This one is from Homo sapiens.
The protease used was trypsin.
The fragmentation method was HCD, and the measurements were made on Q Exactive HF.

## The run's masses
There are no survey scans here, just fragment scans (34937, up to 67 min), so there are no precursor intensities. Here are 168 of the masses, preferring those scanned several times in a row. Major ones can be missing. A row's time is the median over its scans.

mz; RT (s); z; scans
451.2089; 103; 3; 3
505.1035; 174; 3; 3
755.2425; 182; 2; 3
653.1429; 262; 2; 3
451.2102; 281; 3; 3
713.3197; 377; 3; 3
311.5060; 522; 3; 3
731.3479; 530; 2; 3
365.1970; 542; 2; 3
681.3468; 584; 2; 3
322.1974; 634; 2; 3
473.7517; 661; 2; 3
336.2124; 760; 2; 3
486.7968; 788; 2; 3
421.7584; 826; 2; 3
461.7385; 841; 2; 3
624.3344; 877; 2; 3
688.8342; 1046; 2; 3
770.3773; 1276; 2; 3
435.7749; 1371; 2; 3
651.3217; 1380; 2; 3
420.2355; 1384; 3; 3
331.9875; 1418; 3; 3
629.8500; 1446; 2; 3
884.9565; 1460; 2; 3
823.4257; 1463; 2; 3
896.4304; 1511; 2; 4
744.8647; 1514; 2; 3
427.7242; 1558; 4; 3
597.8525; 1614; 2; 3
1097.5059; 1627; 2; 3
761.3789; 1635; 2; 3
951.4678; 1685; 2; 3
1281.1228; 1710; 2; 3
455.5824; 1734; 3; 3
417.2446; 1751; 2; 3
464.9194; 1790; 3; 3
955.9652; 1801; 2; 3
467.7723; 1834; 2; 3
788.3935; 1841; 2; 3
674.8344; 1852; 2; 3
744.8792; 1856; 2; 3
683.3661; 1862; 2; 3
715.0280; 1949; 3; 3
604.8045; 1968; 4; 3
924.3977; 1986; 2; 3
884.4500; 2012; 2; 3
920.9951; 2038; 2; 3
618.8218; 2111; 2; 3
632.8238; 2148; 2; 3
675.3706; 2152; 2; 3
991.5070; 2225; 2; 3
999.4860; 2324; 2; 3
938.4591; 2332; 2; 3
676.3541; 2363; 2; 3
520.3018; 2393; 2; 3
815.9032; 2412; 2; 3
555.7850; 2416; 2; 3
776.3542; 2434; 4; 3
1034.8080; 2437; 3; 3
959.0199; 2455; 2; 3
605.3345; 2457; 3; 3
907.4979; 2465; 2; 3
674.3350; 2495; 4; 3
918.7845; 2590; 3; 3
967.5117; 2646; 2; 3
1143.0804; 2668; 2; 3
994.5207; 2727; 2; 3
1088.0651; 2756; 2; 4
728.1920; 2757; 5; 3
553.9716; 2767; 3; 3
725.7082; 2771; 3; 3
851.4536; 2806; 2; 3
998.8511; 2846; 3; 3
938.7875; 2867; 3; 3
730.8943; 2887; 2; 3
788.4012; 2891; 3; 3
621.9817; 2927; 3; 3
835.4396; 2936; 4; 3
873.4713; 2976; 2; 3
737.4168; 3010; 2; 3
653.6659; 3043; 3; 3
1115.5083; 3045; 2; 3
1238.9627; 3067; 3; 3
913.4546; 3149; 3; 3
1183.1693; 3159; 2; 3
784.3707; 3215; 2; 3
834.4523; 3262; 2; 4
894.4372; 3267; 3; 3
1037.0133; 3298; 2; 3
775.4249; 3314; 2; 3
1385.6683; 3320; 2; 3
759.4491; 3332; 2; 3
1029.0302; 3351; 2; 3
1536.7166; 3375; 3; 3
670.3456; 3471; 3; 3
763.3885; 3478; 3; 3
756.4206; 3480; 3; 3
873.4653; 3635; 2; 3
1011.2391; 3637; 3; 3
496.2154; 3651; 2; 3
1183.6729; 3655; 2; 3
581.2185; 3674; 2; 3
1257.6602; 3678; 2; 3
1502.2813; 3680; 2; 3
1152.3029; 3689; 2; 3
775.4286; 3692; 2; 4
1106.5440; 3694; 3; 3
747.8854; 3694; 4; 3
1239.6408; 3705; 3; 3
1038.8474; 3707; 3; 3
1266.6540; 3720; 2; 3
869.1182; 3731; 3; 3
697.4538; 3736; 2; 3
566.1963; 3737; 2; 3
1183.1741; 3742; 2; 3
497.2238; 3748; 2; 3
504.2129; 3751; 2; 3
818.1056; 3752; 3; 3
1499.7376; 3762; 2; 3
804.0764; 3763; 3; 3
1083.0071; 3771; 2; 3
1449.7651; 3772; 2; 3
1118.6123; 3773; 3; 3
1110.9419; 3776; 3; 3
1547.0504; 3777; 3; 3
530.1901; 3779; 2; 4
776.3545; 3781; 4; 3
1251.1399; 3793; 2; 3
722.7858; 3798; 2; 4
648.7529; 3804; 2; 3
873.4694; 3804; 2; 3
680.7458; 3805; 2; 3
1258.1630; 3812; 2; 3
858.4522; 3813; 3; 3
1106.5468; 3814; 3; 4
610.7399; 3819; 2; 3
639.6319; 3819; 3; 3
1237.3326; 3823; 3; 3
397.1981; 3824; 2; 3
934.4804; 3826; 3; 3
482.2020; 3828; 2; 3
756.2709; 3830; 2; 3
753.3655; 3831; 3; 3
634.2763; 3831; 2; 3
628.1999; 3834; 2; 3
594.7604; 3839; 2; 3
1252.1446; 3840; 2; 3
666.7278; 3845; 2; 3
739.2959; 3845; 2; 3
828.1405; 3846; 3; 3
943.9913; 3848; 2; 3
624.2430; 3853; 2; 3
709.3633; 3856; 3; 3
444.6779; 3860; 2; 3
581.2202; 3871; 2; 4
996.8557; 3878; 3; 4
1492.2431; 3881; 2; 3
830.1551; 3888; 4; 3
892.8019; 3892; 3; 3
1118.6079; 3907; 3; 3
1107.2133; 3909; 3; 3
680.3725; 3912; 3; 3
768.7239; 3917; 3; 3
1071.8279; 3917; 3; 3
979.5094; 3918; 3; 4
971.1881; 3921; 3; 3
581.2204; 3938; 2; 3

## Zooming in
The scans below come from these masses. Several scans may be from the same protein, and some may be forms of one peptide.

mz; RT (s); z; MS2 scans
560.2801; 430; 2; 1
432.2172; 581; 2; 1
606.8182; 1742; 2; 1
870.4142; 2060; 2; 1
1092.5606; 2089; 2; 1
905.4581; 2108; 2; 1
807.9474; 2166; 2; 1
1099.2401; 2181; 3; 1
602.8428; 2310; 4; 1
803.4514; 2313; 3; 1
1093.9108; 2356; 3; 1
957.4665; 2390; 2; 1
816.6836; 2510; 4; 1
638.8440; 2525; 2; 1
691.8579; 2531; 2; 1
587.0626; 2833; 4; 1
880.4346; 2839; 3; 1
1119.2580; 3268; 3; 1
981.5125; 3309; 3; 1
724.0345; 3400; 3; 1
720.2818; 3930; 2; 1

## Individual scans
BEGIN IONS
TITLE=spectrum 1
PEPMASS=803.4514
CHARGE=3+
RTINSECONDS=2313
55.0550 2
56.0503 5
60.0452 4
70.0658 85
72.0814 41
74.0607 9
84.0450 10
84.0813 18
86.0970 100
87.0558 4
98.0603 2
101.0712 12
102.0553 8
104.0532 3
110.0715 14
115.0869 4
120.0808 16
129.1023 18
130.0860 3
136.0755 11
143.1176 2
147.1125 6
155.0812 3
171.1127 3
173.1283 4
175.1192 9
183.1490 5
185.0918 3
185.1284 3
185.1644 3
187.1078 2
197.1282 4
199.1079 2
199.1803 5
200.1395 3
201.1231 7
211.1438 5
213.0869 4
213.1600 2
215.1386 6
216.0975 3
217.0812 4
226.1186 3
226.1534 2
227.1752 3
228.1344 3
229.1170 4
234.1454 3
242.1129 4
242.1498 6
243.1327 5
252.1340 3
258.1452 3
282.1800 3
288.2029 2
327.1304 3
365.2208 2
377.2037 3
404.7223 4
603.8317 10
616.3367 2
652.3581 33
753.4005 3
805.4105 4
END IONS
Candidates:
1. KPPM(ox)LQPLALPPGLSVHQALER (confidence 90%)
Protein: Phosphoribosylformylglycinamidine synthase (PFAS, O15067)
Assignments:
60.0452,imm(S)
70.0658,imm(P)
72.0814,imm(V)
84.0450,imm(E-H2O)
84.0813,imm(K-NH3)
86.0970,imm(L/I)
101.0712,imm(Q)
102.0553,imm(E)
104.0532,imm(M)
110.0715,imm(H)
143.1176,internal GL-CO
155.0812,internal PG
171.1127,internal GL
173.1283,internal LS-CO
175.1192,y1
183.1490,internal PL-CO
185.1284,internal LA
187.1078,internal SV
201.1231,internal LS
211.1438,internal PL
215.1386,internal LE-CO
226.1186,internal QP
226.1534,b2
242.1498,internal LQ
243.1327,internal LE
252.1340,internal PPG
258.1452,internal GLS
282.1800,internal PLA
365.2208,internal LPPG
377.2037,y6 2+
404.7223,b7 2+
603.8317,y11 2+
616.3367,y5
652.3581,y12 2+
753.4005,y6

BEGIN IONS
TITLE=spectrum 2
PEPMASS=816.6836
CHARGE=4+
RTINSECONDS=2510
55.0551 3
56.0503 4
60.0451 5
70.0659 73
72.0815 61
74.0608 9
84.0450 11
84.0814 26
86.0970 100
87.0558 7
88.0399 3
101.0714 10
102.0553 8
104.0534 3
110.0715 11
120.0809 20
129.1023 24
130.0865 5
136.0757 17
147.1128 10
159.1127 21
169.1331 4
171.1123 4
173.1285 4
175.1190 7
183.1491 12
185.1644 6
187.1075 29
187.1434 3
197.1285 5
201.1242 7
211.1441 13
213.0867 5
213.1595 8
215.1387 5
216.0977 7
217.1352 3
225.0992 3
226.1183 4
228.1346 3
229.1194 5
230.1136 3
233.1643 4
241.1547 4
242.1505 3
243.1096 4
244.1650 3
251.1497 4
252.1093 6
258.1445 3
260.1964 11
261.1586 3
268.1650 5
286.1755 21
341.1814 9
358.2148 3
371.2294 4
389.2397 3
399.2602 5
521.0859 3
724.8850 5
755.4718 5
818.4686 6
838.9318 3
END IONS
Candidates:
1. SVVLMSHLGRPDGVPMPDKYSLEPVAVELK (confidence 90%)
Protein: Phosphoglycerate kinase 1 (PGK1, P00558)
Assignments:
60.0451,a1
70.0659,imm(P)
72.0815,imm(V)
74.0608,y1 2+
84.0450,imm(E-H2O)
84.0814,imm(K-NH3)
86.0970,imm(L/I)
88.0399,imm(D)
102.0553,imm(E)
104.0534,imm(M)
110.0715,imm(H)
129.1023,y1-H2O
130.0865,y1-NH3
136.0757,imm(Y)
147.1128,y1
159.1127,a2
169.1331,internal VP-CO
171.1123,internal LG
173.1285,internal SL-CO
185.1644,internal VL-CO
187.1075,b2
197.1285,internal VP
201.1242,internal SL
213.0867,internal PD
213.1595,internal VL
225.0992,internal SH
229.1194,internal VE
251.1497,internal HL
260.1964,y2
268.1650,b3-H2O
286.1755,b3
341.1814,internal PDK
371.2294,y3-H2O
389.2397,y3
399.2602,b4
724.8850,b14 2+
755.4718,y7
838.9318,b16 2+

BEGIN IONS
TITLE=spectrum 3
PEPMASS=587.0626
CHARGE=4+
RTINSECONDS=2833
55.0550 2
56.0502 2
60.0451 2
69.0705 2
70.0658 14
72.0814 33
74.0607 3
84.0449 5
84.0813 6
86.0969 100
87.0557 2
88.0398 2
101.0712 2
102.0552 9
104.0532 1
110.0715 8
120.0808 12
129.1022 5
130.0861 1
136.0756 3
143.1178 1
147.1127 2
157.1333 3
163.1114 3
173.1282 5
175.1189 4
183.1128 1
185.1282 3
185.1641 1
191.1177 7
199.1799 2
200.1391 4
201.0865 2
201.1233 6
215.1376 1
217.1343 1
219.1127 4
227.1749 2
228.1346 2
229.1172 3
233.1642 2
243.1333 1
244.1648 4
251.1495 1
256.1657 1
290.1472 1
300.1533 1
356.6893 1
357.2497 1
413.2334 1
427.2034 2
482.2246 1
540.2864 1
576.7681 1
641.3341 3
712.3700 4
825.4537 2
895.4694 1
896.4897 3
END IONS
Candidates:
1. LSFAHPPSAEVEAIALATLHDR (confidence 90%)
Protein: Phosphoribosylformylglycinamidine synthase (PFAS, O15067)
Assignments:
60.0451,imm(S)
70.0658,imm(P)
72.0814,imm(V)
74.0607,imm(T)
84.0449,imm(E-H2O)
86.0969,imm(L/I)
88.0398,imm(D)
102.0552,imm(E)
110.0715,imm(H)
120.0808,imm(F)
157.1333,internal AI-CO
173.1282,a2
175.1189,y1
183.1128,b2-H2O
185.1282,internal AI
191.1177,internal FA-CO
201.0865,internal AE
201.1233,b2
215.1376,internal TL
219.1127,internal FA
229.1172,internal EV
251.1495,internal LH
256.1657,internal AIA
290.1472,y2
300.1533,internal AEV
356.6893,y6 2+
413.2334,y7 2+
427.2034,y3
482.2246,internal PPSAE
540.2864,y4
641.3341,y5
712.3700,y6
825.4537,y7
895.4694,y17 2+
896.4897,y8

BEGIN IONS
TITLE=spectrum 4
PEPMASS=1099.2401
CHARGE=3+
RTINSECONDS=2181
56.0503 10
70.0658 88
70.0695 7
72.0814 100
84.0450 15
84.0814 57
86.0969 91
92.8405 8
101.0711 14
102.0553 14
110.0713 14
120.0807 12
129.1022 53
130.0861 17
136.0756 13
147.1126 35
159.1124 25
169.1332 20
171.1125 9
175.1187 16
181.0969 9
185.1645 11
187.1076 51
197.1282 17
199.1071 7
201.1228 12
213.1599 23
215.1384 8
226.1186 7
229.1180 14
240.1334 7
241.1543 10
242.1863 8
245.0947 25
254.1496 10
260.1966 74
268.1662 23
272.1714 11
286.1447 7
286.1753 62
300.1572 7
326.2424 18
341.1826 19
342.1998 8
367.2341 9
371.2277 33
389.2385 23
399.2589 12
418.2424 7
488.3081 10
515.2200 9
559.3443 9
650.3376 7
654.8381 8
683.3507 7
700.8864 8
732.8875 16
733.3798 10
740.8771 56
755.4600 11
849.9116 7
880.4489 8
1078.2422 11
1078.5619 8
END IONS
Compared with scan 2, this peptide measures about 31.99 Da heavier. The peaks in common include that scan's b2, b3, b4, y1, y2, y3 and y7.
Candidates:
1. SVVLM(ox)SHLGRPDGVPM(ox)PDKYSLEPVAVELK (confidence 90%)
Protein: Phosphoglycerate kinase 1 (PGK1, P00558)
Assignments:
70.0658,imm(P)
72.0814,imm(V)
84.0450,imm(E-H2O)
84.0814,imm(K-NH3)
86.0969,imm(L/I)
102.0553,imm(E)
110.0713,imm(H)
129.1022,y1-H2O
130.0861,y1-NH3
136.0756,imm(Y)
147.1126,y1
159.1124,a2
169.1332,internal VP-CO
171.1125,internal LG
185.1645,internal VL-CO
187.1076,b2
197.1282,internal VP
201.1228,internal SL
213.1599,internal VL
229.1180,internal VE
242.1863,y2-H2O
245.0947,internal PM(ox)
254.1496,internal GVP
260.1966,y2
268.1662,b3-H2O
286.1753,b3
300.1572,internal AVE
341.1826,internal PDK
342.1998,internal VEL
367.2341,internal PVAV
371.2277,y3-H2O
389.2385,y3
399.2589,b4
488.3081,y4
559.3443,y5
654.8381,b12 2+
683.3507,b13 2+
732.8875,b14 2+
755.4600,y7

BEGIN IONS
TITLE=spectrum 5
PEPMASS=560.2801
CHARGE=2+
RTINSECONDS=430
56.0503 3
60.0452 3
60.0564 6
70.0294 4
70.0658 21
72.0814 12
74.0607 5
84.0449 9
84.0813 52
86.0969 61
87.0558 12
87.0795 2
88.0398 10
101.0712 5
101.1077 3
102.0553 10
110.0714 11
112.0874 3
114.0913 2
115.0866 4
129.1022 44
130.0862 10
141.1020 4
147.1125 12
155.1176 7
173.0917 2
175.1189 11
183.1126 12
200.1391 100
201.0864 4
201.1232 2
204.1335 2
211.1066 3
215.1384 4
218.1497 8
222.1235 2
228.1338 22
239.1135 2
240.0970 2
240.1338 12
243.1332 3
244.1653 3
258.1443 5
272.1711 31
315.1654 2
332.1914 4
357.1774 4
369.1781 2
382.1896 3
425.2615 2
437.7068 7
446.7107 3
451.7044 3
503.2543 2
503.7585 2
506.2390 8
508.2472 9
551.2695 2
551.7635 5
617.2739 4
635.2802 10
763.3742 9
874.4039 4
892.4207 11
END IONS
Candidates:
1. NIEKEC(pam)NAK (confidence 99%)
Protein: Splicing factor 1 (SF1, Q15637)
Assignments:
84.0449,imm(E-H2O)
84.0813,imm(K-NH3)
86.0969,imm(L/I)
87.0558,a1
101.1077,imm(K)
102.0553,imm(E)
129.1022,y1-H2O
130.0862,y1-NH3
147.1125,y1
200.1391,a2
201.1232,y2-NH3
211.1066,b2-NH3
215.1384,internal IE-CO
218.1497,y2
228.1338,b2
240.1338,internal EK-H2O
243.1332,internal IE
258.1443,internal EK
315.1654,y3-NH3
332.1914,y3
357.1774,b3
382.1896,y6 2+
437.7068,y7-H2O 2+
446.7107,y7 2+
451.7044,b7 2+
503.2543,y8 2+
503.7585,y8 2+ iso1
506.2390,y4
551.2695,prec-H2O 2+
551.7635,prec-NH3 2+
617.2739,y5-H2O
635.2802,y5
763.3742,y6
874.4039,y7-H2O
892.4207,y7

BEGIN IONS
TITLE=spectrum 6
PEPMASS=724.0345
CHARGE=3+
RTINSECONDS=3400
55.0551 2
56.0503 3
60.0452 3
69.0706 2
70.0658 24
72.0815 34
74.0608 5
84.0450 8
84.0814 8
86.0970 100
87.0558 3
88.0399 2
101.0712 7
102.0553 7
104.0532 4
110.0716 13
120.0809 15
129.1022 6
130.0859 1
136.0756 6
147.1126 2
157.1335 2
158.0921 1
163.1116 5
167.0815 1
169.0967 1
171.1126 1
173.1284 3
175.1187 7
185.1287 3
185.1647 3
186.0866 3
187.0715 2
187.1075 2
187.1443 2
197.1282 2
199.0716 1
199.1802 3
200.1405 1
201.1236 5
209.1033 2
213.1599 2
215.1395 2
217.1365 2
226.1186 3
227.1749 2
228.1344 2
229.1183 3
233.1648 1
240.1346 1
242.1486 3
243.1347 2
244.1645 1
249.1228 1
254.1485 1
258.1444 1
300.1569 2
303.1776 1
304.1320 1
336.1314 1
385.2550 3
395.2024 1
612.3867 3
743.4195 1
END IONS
Candidates:
1. SPTNTTPHVPAEGPEASRPPK (confidence 40%)
Protein: Sulfhydryl oxidase 1 (QSOX1, O00391), if the peptide is right
Assignments:
60.0452,a1
70.0658,imm(P)
72.0815,imm(V)
74.0608,y1 2+
84.0450,imm(E-H2O)
84.0814,imm(K-NH3)
87.0558,imm(N)
102.0553,imm(E)
110.0716,imm(H)
129.1022,y1-H2O
130.0859,y1-NH3
147.1126,y1
167.0815,b2-H2O
171.1126,y3 2+
244.1645,y2
258.1444,a3
300.1569,internal TTP

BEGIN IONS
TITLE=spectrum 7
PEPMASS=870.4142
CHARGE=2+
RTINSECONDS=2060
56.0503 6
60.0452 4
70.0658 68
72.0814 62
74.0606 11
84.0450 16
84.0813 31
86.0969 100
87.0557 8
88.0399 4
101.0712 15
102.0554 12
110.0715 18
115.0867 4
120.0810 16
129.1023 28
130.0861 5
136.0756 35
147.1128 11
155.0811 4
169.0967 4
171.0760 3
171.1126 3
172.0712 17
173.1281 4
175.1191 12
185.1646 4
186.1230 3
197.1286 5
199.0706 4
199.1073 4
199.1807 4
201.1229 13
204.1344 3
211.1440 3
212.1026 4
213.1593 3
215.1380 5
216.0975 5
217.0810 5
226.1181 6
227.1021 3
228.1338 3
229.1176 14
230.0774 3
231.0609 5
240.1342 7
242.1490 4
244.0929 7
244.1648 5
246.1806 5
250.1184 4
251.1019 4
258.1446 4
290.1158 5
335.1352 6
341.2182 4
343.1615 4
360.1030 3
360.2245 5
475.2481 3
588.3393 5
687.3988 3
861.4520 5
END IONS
Candidates:
1. GNYSTDQLC(pam)VLDNVK (confidence 99%)
Protein: HEAT repeat-containing protein 3 (HEATR3, Q7Z4Q2)
Assignments:
60.0452,imm(S)
72.0814,imm(V)
74.0606,imm(T)
84.0450,imm(Q-NH3)
84.0813,imm(K-NH3)
86.0969,imm(L/I)
87.0557,imm(N)
88.0399,imm(D)
101.0712,imm(Q)
129.1023,y1-H2O
130.0861,y1-NH3
136.0756,imm(Y)
147.1128,y1
172.0712,b2
246.1806,y2
335.1352,b3
343.1615,internal LDN
360.2245,y3
475.2481,y4
588.3393,y5
687.3988,y6
861.4520,y7

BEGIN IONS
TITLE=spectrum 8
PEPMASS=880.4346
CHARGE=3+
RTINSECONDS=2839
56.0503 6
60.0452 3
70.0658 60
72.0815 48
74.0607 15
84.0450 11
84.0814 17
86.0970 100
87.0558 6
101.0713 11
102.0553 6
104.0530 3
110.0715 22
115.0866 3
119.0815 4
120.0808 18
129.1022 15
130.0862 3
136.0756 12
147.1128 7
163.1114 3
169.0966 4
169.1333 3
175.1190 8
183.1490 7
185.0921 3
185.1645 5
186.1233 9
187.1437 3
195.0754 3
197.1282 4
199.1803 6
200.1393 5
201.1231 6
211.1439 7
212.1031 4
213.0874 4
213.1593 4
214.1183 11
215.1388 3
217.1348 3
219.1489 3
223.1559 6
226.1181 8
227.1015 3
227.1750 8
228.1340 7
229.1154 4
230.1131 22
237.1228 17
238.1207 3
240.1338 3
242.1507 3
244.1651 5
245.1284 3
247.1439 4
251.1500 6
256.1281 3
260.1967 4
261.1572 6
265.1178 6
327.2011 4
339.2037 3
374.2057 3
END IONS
Candidates: unidentified

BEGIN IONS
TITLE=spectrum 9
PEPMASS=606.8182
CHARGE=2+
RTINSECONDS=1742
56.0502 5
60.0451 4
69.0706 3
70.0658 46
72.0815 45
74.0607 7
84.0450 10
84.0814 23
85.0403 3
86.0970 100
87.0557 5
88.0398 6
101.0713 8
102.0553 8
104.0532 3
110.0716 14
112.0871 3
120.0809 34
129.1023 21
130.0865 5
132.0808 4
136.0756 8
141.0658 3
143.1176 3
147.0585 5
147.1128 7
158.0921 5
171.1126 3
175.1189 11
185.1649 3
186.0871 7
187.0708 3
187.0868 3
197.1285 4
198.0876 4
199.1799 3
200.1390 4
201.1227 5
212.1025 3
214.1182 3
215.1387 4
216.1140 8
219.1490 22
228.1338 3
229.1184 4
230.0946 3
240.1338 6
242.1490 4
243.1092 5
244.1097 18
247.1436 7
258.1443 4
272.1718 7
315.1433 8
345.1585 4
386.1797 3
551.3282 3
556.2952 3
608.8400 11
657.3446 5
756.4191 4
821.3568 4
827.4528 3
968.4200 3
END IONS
Candidates:
1. GWAAAVTFHPR (confidence 99%)
Protein: Phosphoribosylformylglycinamidine synthase (PFAS, O15067)
Assignments:
70.0658,imm(P)
72.0815,imm(V)
74.0607,imm(T)
110.0716,imm(H)
112.0871,imm(R-NH3)
120.0809,imm(F)
158.0921,y1-NH3
175.1189,y1
214.1182,internal AAA
216.1140,a2
242.1490,internal AAV
244.1097,b2
272.1718,y2
315.1433,b3
386.1797,b4
556.2952,b6
657.3446,b7
756.4191,y6
827.4528,y7

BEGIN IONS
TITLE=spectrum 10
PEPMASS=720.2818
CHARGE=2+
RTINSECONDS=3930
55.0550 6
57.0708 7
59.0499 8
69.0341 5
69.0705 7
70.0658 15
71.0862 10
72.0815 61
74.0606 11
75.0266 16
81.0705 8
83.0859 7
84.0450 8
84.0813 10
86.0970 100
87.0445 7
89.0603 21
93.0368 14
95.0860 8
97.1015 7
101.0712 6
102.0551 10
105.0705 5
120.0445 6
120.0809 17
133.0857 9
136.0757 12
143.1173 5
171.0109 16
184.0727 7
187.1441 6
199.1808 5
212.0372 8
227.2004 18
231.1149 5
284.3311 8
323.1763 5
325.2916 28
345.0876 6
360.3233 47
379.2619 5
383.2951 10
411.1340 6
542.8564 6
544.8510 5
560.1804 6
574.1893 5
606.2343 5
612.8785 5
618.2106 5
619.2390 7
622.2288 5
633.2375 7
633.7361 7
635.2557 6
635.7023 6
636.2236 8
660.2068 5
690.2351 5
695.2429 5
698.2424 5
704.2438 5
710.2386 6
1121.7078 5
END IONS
Candidates: unidentified

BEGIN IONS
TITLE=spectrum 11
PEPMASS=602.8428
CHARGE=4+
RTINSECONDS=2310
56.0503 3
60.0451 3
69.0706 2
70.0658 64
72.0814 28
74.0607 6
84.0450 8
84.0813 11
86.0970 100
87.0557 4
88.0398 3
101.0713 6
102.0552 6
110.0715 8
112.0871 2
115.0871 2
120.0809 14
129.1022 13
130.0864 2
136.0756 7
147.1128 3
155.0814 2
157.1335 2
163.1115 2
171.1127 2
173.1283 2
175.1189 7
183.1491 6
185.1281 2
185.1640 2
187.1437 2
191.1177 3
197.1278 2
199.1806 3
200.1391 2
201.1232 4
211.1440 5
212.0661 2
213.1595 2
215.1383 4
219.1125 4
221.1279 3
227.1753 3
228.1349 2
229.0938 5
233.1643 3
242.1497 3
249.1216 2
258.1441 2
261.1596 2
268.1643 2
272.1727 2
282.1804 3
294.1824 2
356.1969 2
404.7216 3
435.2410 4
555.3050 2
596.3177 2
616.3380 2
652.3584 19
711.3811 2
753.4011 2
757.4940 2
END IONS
The same neutral mass as scan 1, in a different charge state and at about the same time. Recurring here: that scan's b7 2+, y1, y5, y6 and y12 2+.
Candidates:
1. KPPM(ox)LQPLALPPGLSVHQALER (confidence 90%)
Protein: Phosphoribosylformylglycinamidine synthase (PFAS, O15067)
Assignments:
60.0451,imm(S)
70.0658,imm(P)
72.0814,imm(V)
84.0450,imm(E-H2O)
84.0813,imm(K-NH3)
86.0970,imm(L/I)
101.0713,imm(Q)
102.0552,imm(E)
110.0715,imm(H)
112.0871,imm(R-NH3)
155.0814,internal PG
157.1335,internal LA-CO
171.1127,internal GL
173.1283,internal LS-CO
175.1189,y1
183.1491,internal PL-CO
185.1281,internal LA
201.1232,internal LS
211.1440,internal PL
242.1497,internal LQ
258.1441,internal GLS
268.1643,internal PGL
282.1804,internal PLA
356.1969,b6 2+
404.7216,b7 2+
435.2410,y12 3+
555.3050,y10 2+
616.3380,y5
652.3584,y12 2+
711.3811,b6
753.4011,y6

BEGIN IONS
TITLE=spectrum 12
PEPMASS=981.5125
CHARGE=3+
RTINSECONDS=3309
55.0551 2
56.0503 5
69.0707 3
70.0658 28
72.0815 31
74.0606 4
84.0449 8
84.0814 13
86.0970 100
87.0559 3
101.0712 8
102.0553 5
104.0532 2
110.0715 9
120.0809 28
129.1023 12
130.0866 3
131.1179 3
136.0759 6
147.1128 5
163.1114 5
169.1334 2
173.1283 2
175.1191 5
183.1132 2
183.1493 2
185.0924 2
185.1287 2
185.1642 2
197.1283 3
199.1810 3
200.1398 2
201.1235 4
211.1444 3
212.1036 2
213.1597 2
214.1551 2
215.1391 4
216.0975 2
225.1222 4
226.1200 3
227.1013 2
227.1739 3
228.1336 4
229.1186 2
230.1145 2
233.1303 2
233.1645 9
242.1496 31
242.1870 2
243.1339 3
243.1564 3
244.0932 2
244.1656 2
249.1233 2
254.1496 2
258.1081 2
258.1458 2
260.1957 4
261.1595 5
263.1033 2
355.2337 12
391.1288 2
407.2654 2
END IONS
Candidates:
1. IQLINNM(ox)LDKVNEM(ox)IIGGGMAFTFLK (confidence 25%)
2. IQLINNMLDKVNEM(ox)IIGGGM(ox)AFTFLK (confidence 20%)
3. IQLINNM(ox)LDKVNEMIIGGGM(ox)AFTFLK (confidence 15%)
Localization is not certain.
Protein: Phosphoglycerate kinase 1 (PGK1, P00558), if the peptide is right
Assignments (best match):
72.0815,imm(V)
74.0606,y1 2+
84.0449,imm(E-H2O)
84.0814,imm(K-NH3)
86.0970,imm(L/I)
87.0559,imm(N)
101.0712,imm(Q)
102.0553,imm(E)
104.0532,imm(M)
120.0809,imm(F)
129.1023,y1-H2O
130.0866,y1-NH3
147.1128,y1
199.1810,internal LI-CO
200.1398,internal IN-CO
201.1235,internal LD-CO
214.1551,a2
216.0975,internal NE-CO
225.1222,b2-NH3
227.1739,internal LI
228.1336,internal IN
229.1186,internal LD
233.1645,internal FL-CO
242.1496,b2
242.1870,y2-H2O
244.0932,internal NE
249.1233,internal FT
260.1957,y2
261.1595,internal FL
355.2337,b3
391.1288,internal NEM(ox)
407.2654,y3

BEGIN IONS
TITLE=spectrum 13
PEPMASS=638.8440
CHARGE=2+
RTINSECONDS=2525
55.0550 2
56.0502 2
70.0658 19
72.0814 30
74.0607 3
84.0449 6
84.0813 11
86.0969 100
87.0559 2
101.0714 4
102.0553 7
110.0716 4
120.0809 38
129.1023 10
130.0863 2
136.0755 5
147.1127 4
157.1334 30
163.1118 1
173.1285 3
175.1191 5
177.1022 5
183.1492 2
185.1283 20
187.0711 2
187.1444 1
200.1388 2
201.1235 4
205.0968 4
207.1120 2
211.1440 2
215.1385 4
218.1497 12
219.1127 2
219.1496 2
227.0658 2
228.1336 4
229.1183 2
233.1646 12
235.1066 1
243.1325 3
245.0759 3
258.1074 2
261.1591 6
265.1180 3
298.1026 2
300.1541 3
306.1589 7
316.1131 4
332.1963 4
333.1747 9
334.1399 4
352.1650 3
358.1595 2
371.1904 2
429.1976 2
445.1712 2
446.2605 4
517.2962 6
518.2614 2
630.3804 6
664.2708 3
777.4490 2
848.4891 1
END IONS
Candidates:
1. ALEDAFLAIDAK (confidence 99%)
Protein: Protein phosphatase 1G (PPM1G, O15355)
Assignments:
84.0449,imm(E-H2O)
84.0813,imm(K-NH3)
86.0969,imm(L/I)
102.0553,imm(E)
120.0809,imm(F)
129.1023,y1-H2O
130.0863,y1-NH3
147.1127,y1
157.1334,a2
185.1283,b2
187.0711,internal DA
200.1388,y2-H2O
201.1235,y2-NH3
215.1385,internal LE-CO
218.1497,y2
219.1127,internal AF
227.0658,internal ED-H2O
229.1183,internal ID
233.1646,internal FL-CO
243.1325,internal LE
245.0759,internal ED
261.1591,internal FL
298.1026,internal EDA-H2O
300.1541,internal AID
316.1131,internal EDA
332.1963,internal AFL
333.1747,y3
334.1399,internal DAF
358.1595,internal LED
371.1904,internal AIDA
429.1976,b4
446.2605,y4
517.2962,y5
630.3804,y6
777.4490,y7
848.4891,y8

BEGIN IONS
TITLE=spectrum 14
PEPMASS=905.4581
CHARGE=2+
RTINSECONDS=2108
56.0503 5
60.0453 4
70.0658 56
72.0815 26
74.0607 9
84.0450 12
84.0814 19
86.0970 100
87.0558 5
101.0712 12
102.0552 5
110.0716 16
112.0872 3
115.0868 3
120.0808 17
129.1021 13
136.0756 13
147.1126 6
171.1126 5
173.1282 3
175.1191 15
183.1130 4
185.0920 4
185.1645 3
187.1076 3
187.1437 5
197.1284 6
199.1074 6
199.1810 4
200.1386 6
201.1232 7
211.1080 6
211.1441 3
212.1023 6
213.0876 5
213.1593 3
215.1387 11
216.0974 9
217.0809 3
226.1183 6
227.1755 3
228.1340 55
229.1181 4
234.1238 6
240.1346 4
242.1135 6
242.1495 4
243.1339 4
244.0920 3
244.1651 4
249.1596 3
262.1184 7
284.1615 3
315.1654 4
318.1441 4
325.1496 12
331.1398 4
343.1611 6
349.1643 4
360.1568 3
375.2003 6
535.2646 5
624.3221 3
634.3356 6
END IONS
Candidates:
1. LNFSTPTSTNIVSVC(pam)R (confidence 90%)
Protein: Phosphoribosylformylglycinamidine synthase (PFAS, O15067)
Assignments:
60.0453,imm(S)
70.0658,imm(P)
72.0815,imm(V)
74.0607,imm(T)
86.0970,imm(L/I)
87.0558,imm(N)
112.0872,imm(R-NH3)
120.0808,imm(F)
171.1126,internal TP-CO
175.1191,y1
185.1645,internal IV-CO
187.1076,internal VS
199.1074,internal TP
200.1386,a2
211.1080,b2-NH3
213.1593,internal IV
216.0974,internal TN
228.1340,b2
234.1238,internal NF-CO
262.1184,internal NF
349.1643,y2
375.2003,b3
535.2646,y4
624.3221,y11 2+
634.3356,y5

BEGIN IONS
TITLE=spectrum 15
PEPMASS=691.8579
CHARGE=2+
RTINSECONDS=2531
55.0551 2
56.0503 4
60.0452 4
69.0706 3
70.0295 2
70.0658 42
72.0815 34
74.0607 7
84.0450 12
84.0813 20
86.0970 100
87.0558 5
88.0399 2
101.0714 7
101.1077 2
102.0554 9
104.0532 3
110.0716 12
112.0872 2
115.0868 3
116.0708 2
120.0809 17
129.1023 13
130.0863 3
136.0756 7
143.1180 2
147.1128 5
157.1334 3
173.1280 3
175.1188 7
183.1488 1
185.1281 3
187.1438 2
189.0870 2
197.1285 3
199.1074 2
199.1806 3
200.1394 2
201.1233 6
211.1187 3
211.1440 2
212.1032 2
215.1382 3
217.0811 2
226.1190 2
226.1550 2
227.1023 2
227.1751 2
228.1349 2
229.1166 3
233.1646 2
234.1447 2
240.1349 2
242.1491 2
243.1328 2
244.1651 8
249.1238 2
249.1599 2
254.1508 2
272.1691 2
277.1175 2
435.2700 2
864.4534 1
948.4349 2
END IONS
Candidates: none found

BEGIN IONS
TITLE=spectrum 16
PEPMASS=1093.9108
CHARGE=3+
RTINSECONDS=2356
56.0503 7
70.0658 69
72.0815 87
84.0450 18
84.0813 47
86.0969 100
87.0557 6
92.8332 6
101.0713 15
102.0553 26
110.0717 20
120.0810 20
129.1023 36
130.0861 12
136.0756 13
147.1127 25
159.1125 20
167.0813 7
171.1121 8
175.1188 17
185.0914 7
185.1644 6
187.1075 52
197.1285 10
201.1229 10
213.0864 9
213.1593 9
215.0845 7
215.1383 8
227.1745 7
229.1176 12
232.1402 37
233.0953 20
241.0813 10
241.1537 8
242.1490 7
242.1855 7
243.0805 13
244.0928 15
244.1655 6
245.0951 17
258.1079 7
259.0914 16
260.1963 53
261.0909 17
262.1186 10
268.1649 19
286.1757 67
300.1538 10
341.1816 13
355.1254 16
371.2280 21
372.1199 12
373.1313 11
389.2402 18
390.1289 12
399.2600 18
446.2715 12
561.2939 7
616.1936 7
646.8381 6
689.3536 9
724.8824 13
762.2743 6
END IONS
Relative to scan 4, the neutral mass is about 15.99 Da lighter. The peaks in common include that scan's b2, b3, b4, y1, y2 and y3. Moved by the same mass, divided by the ion's charge: that scan's b12 2+ to 646.8381, b14 2+ to 724.8824.
Candidates:
1. SVVLMSHLGRPDGVPM(ox)PDKYSLEPVAVELK (confidence 90%)
Protein: Phosphoglycerate kinase 1 (PGK1, P00558)
Assignments:
70.0658,imm(P)
72.0815,imm(V)
84.0450,imm(E-H2O)
84.0813,imm(K-NH3)
86.0969,imm(L/I)
102.0553,imm(E)
110.0717,imm(H)
129.1023,y1-H2O
130.0861,y1-NH3
136.0756,imm(Y)
147.1127,y1
159.1125,a2
171.1121,internal LG
185.0914,internal PD-CO
185.1644,internal VL-CO
187.1075,b2
197.1285,internal VP
201.1229,internal SL
213.0864,internal PD
213.1593,internal VL
229.1176,internal VE
242.1855,y2-H2O
245.0951,internal PM(ox)
260.1963,y2
268.1649,b3-H2O
286.1757,b3
300.1538,internal AVE
341.1816,internal PDK
371.2280,y3-H2O
389.2402,y3
399.2600,b4
646.8381,b12 2+
724.8824,b14 2+

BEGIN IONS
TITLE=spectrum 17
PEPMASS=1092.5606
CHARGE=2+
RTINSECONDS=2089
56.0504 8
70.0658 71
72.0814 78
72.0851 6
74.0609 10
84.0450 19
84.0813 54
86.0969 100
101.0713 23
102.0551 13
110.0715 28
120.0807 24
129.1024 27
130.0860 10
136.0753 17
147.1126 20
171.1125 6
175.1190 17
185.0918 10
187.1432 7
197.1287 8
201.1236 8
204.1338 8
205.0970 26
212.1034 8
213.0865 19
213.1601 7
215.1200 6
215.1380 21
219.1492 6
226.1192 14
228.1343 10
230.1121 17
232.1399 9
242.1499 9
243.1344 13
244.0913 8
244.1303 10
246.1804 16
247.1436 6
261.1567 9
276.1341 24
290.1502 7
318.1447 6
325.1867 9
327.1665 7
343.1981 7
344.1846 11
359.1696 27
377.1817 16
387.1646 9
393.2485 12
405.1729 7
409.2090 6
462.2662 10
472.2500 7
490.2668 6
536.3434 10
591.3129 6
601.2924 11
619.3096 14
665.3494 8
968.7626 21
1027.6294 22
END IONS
Candidates:
1. FGATLEIVTDKSQEGSQFVK (confidence 90%)
Protein: Eukaryotic peptide chain release factor subunit 1 (ETF1, P62495)
Assignments:
72.0814,imm(V)
74.0609,imm(T)
84.0450,imm(E-H2O)
84.0813,imm(K-NH3)
86.0969,imm(L/I)
101.0713,imm(Q)
102.0551,imm(E)
120.0807,imm(F)
129.1024,y1-H2O
130.0860,y1-NH3
147.1126,y1
205.0970,b2
212.1034,internal GAT-H2O
230.1121,internal GAT
246.1804,y2
276.1341,b3
343.1981,internal GATL
359.1696,b4-H2O
377.1817,b4
393.2485,y3
472.2500,b5-H2O
490.2668,b5
591.3129,y5-NH3
601.2924,b6-H2O
619.3096,b6

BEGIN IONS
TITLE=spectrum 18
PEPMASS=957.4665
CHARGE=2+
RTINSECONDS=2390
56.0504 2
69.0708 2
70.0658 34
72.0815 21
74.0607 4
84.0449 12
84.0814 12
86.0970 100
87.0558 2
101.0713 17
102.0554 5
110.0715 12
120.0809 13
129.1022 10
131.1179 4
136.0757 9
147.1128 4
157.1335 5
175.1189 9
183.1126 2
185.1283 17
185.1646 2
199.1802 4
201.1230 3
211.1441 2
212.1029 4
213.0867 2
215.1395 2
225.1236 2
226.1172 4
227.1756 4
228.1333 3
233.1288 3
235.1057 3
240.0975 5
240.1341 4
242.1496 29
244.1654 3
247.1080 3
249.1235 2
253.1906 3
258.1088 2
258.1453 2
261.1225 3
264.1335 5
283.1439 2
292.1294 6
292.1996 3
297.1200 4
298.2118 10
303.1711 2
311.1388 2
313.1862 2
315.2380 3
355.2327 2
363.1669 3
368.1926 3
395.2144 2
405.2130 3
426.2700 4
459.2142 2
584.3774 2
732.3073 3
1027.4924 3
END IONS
Candidates:
1. ALIQYFSPYVSADM(ox)HR (confidence 90%)
Protein: COP9 signalosome complex subunit 1 (GPS1, Q13098)
Assignments:
70.0658,imm(P)
72.0815,imm(V)
84.0449,imm(Q-NH3)
86.0970,imm(L/I)
101.0713,imm(Q)
110.0715,imm(H)
120.0809,imm(F)
136.0757,imm(Y)
157.1335,a2
175.1189,y1
185.1283,b2
199.1802,internal LI-CO
227.1756,internal LI
233.1288,internal PY-CO
235.1057,internal FS
240.1341,internal VSA-H2O
242.1496,internal IQ
258.1453,internal VSA
261.1225,internal PY
264.1335,internal QY-CO
283.1439,internal YF-CO
292.1294,internal QY
298.2118,b3
311.1388,internal YF
355.2327,internal LIQ
395.2144,y3-CH4SO
405.2130,internal IQY
426.2700,b4
459.2142,y3
732.3073,y6
1027.4924,y9-CH4SO

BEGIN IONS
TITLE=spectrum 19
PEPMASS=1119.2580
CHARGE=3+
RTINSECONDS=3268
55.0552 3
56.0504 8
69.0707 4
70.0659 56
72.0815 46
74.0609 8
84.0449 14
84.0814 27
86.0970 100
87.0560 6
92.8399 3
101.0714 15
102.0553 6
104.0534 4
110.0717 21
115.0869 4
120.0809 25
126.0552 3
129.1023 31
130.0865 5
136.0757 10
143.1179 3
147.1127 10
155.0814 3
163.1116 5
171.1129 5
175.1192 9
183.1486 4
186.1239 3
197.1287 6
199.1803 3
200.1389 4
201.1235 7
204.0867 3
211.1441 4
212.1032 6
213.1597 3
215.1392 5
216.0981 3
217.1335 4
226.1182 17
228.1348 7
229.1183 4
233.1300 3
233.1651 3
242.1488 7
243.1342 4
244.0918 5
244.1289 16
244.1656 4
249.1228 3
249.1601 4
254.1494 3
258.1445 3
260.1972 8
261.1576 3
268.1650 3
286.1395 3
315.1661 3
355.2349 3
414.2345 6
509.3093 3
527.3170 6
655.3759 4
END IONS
Candidates:
1. VADKIQLINNM(ox)LDKVNEM(ox)IIGGGMAFTFLK (confidence 25%)
2. VADKIQLINNMLDKVNEM(ox)IIGGGM(ox)AFTFLK (confidence 20%)
3. VADKIQLINNM(ox)LDKVNEMIIGGGM(ox)AFTFLK (confidence 10%)
Localization is not certain.
Protein: Phosphoglycerate kinase 1 (PGK1, P00558), if the peptide is right
Assignments (best match):
72.0815,imm(V)
74.0609,y1 2+
84.0449,imm(E-H2O)
84.0814,imm(K-NH3)
86.0970,imm(L/I)
87.0560,imm(N)
101.0714,imm(Q)
102.0553,imm(E)
104.0534,imm(M)
120.0809,imm(F)
129.1023,y1-H2O
130.0865,y1-NH3
143.1179,a2
147.1127,y1
171.1129,b2
228.1348,internal IGG
258.1445,a3
260.1972,y2
286.1395,b3
315.1661,internal ADK
355.2349,internal IQL
414.2345,b4
509.3093,b5-H2O
527.3170,b5
655.3759,b6

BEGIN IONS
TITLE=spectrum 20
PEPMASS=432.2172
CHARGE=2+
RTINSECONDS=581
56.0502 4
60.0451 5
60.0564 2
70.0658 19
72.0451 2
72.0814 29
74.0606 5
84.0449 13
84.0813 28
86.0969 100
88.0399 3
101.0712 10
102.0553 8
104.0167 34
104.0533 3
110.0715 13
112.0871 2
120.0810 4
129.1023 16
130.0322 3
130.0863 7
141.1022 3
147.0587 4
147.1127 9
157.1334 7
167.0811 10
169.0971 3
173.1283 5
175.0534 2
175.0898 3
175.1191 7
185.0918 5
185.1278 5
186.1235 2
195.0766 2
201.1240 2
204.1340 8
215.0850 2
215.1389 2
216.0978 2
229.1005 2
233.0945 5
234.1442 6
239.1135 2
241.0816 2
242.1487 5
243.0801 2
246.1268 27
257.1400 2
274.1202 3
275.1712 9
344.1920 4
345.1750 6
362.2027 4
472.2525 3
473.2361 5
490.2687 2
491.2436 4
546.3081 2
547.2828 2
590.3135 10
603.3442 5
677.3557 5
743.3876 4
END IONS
Candidates:
1. C(pam)VVSEAGK (confidence 85%)
2. EMLQQSK (confidence 10%)
More than one peptide fits the precursor and some of the fragments.
Protein: Protein phosphatase 1G (PPM1G, O15355)
Assignments (best match):
60.0451,imm(S)
72.0814,imm(V)
84.0449,imm(E-H2O)
84.0813,imm(K-NH3)
102.0553,imm(E)
129.1023,y1-H2O
130.0863,y1-NH3
147.0587,a1
147.1127,y1
186.1235,y2-H2O
204.1340,y2
246.1268,y5 2+
274.1202,b2
275.1712,y3
473.2361,y5-H2O
491.2436,y5
590.3135,y6

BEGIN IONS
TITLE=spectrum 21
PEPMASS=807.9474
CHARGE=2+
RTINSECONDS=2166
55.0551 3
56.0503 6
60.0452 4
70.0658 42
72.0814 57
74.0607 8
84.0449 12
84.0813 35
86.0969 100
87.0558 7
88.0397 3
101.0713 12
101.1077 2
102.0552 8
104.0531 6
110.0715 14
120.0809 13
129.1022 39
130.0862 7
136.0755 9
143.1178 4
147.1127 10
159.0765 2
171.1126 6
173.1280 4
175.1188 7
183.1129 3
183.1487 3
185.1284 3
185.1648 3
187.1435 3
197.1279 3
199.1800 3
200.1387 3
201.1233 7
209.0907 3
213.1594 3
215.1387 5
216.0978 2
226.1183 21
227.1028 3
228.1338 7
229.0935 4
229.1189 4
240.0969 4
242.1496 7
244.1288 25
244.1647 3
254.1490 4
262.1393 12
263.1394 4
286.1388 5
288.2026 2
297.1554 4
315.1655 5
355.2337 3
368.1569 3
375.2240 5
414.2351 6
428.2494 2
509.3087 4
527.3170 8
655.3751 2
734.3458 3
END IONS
Candidates:
1. VADKIQLINNMLDK (confidence 99%)
Protein: Phosphoglycerate kinase 1 (PGK1, P00558)
Assignments:
72.0814,imm(V)
84.0449,imm(Q-NH3)
84.0813,imm(K-NH3)
86.0969,imm(L/I)
87.0558,imm(N)
88.0397,imm(D)
101.0713,imm(Q)
101.1077,imm(K)
104.0531,imm(M)
129.1022,y1-H2O
130.0862,y1-NH3
143.1178,a2
147.1127,y1
171.1126,b2
200.1387,internal IN-CO
201.1233,internal LD-CO
228.1338,internal IN
229.0935,internal NN
229.1189,internal LD
242.1496,internal IQ
244.1288,y2-H2O
262.1393,y2
286.1388,b3
315.1655,internal ADK
355.2337,internal IQL
375.2240,y3
414.2351,b4
428.2494,internal ADKI
509.3087,b5-H2O
527.3170,b5
655.3751,b6
734.3458,y6

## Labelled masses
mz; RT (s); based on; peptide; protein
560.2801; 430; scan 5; NIEKEC(pam)NAK; SF1
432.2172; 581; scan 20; C(pam)VVSEAGK; PPM1G
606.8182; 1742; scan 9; GWAAAVTFHPR; PFAS
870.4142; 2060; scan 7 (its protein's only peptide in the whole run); GNYSTDQLC(pam)VLDNVK; HEATR3 (rests on one peptide)
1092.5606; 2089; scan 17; FGATLEIVTDKSQEGSQFVK; ETF1
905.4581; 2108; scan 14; LNFSTPTSTNIVSVC(pam)R; PFAS
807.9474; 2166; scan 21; VADKIQLINNMLDK; PGK1
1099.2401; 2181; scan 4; SVVLM(ox)SHLGRPDGVPM(ox)PDKYSLEPVAVELK; PGK1
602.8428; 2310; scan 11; KPPM(ox)LQPLALPPGLSVHQALER; PFAS
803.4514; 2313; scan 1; KPPM(ox)LQPLALPPGLSVHQALER; PFAS
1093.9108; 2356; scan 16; SVVLMSHLGRPDGVPM(ox)PDKYSLEPVAVELK; PGK1
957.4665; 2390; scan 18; ALIQYFSPYVSADM(ox)HR; GPS1
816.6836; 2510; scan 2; SVVLMSHLGRPDGVPMPDKYSLEPVAVELK; PGK1
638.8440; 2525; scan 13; ALEDAFLAIDAK; PPM1G
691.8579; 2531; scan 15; unknown; -
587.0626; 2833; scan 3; LSFAHPPSAEVEAIALATLHDR; PFAS
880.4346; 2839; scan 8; unknown; -
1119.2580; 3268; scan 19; VADKIQLINNM(ox)LDKVNEM(ox)IIGGGMAFTFLK (only a guess); PGK1, if the peptide is right
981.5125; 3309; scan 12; IQLINNM(ox)LDKVNEM(ox)IIGGGMAFTFLK (only a guess); PGK1, if the peptide is right
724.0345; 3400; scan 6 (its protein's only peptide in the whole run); SPTNTTPHVPAEGPEASRPPK (only a guess); QSOX1, if the peptide is right (rests on one peptide)
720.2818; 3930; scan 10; unknown; -

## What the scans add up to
- Scans 1, 3, 9, 11 and 14: 4 peptides of Phosphoribosylformylglycinamidine synthase (PFAS, O15067). These scans cover residues 94-109, 127-148, 646-667 and 1128-1138 of its 1338 residues.
- Scans 2, 4, 16 and 21: 2 peptides of Phosphoglycerate kinase 1 (PGK1, P00558). These scans cover residues 57-86 and 217-230 of its 417 residues. Scans 12 and 19 may belong here too.
- Scans 13 and 20: 2 peptides of Protein phosphatase 1G (PPM1G, O15355). These scans cover residues 93-104 and 351-358 of its 546 residues.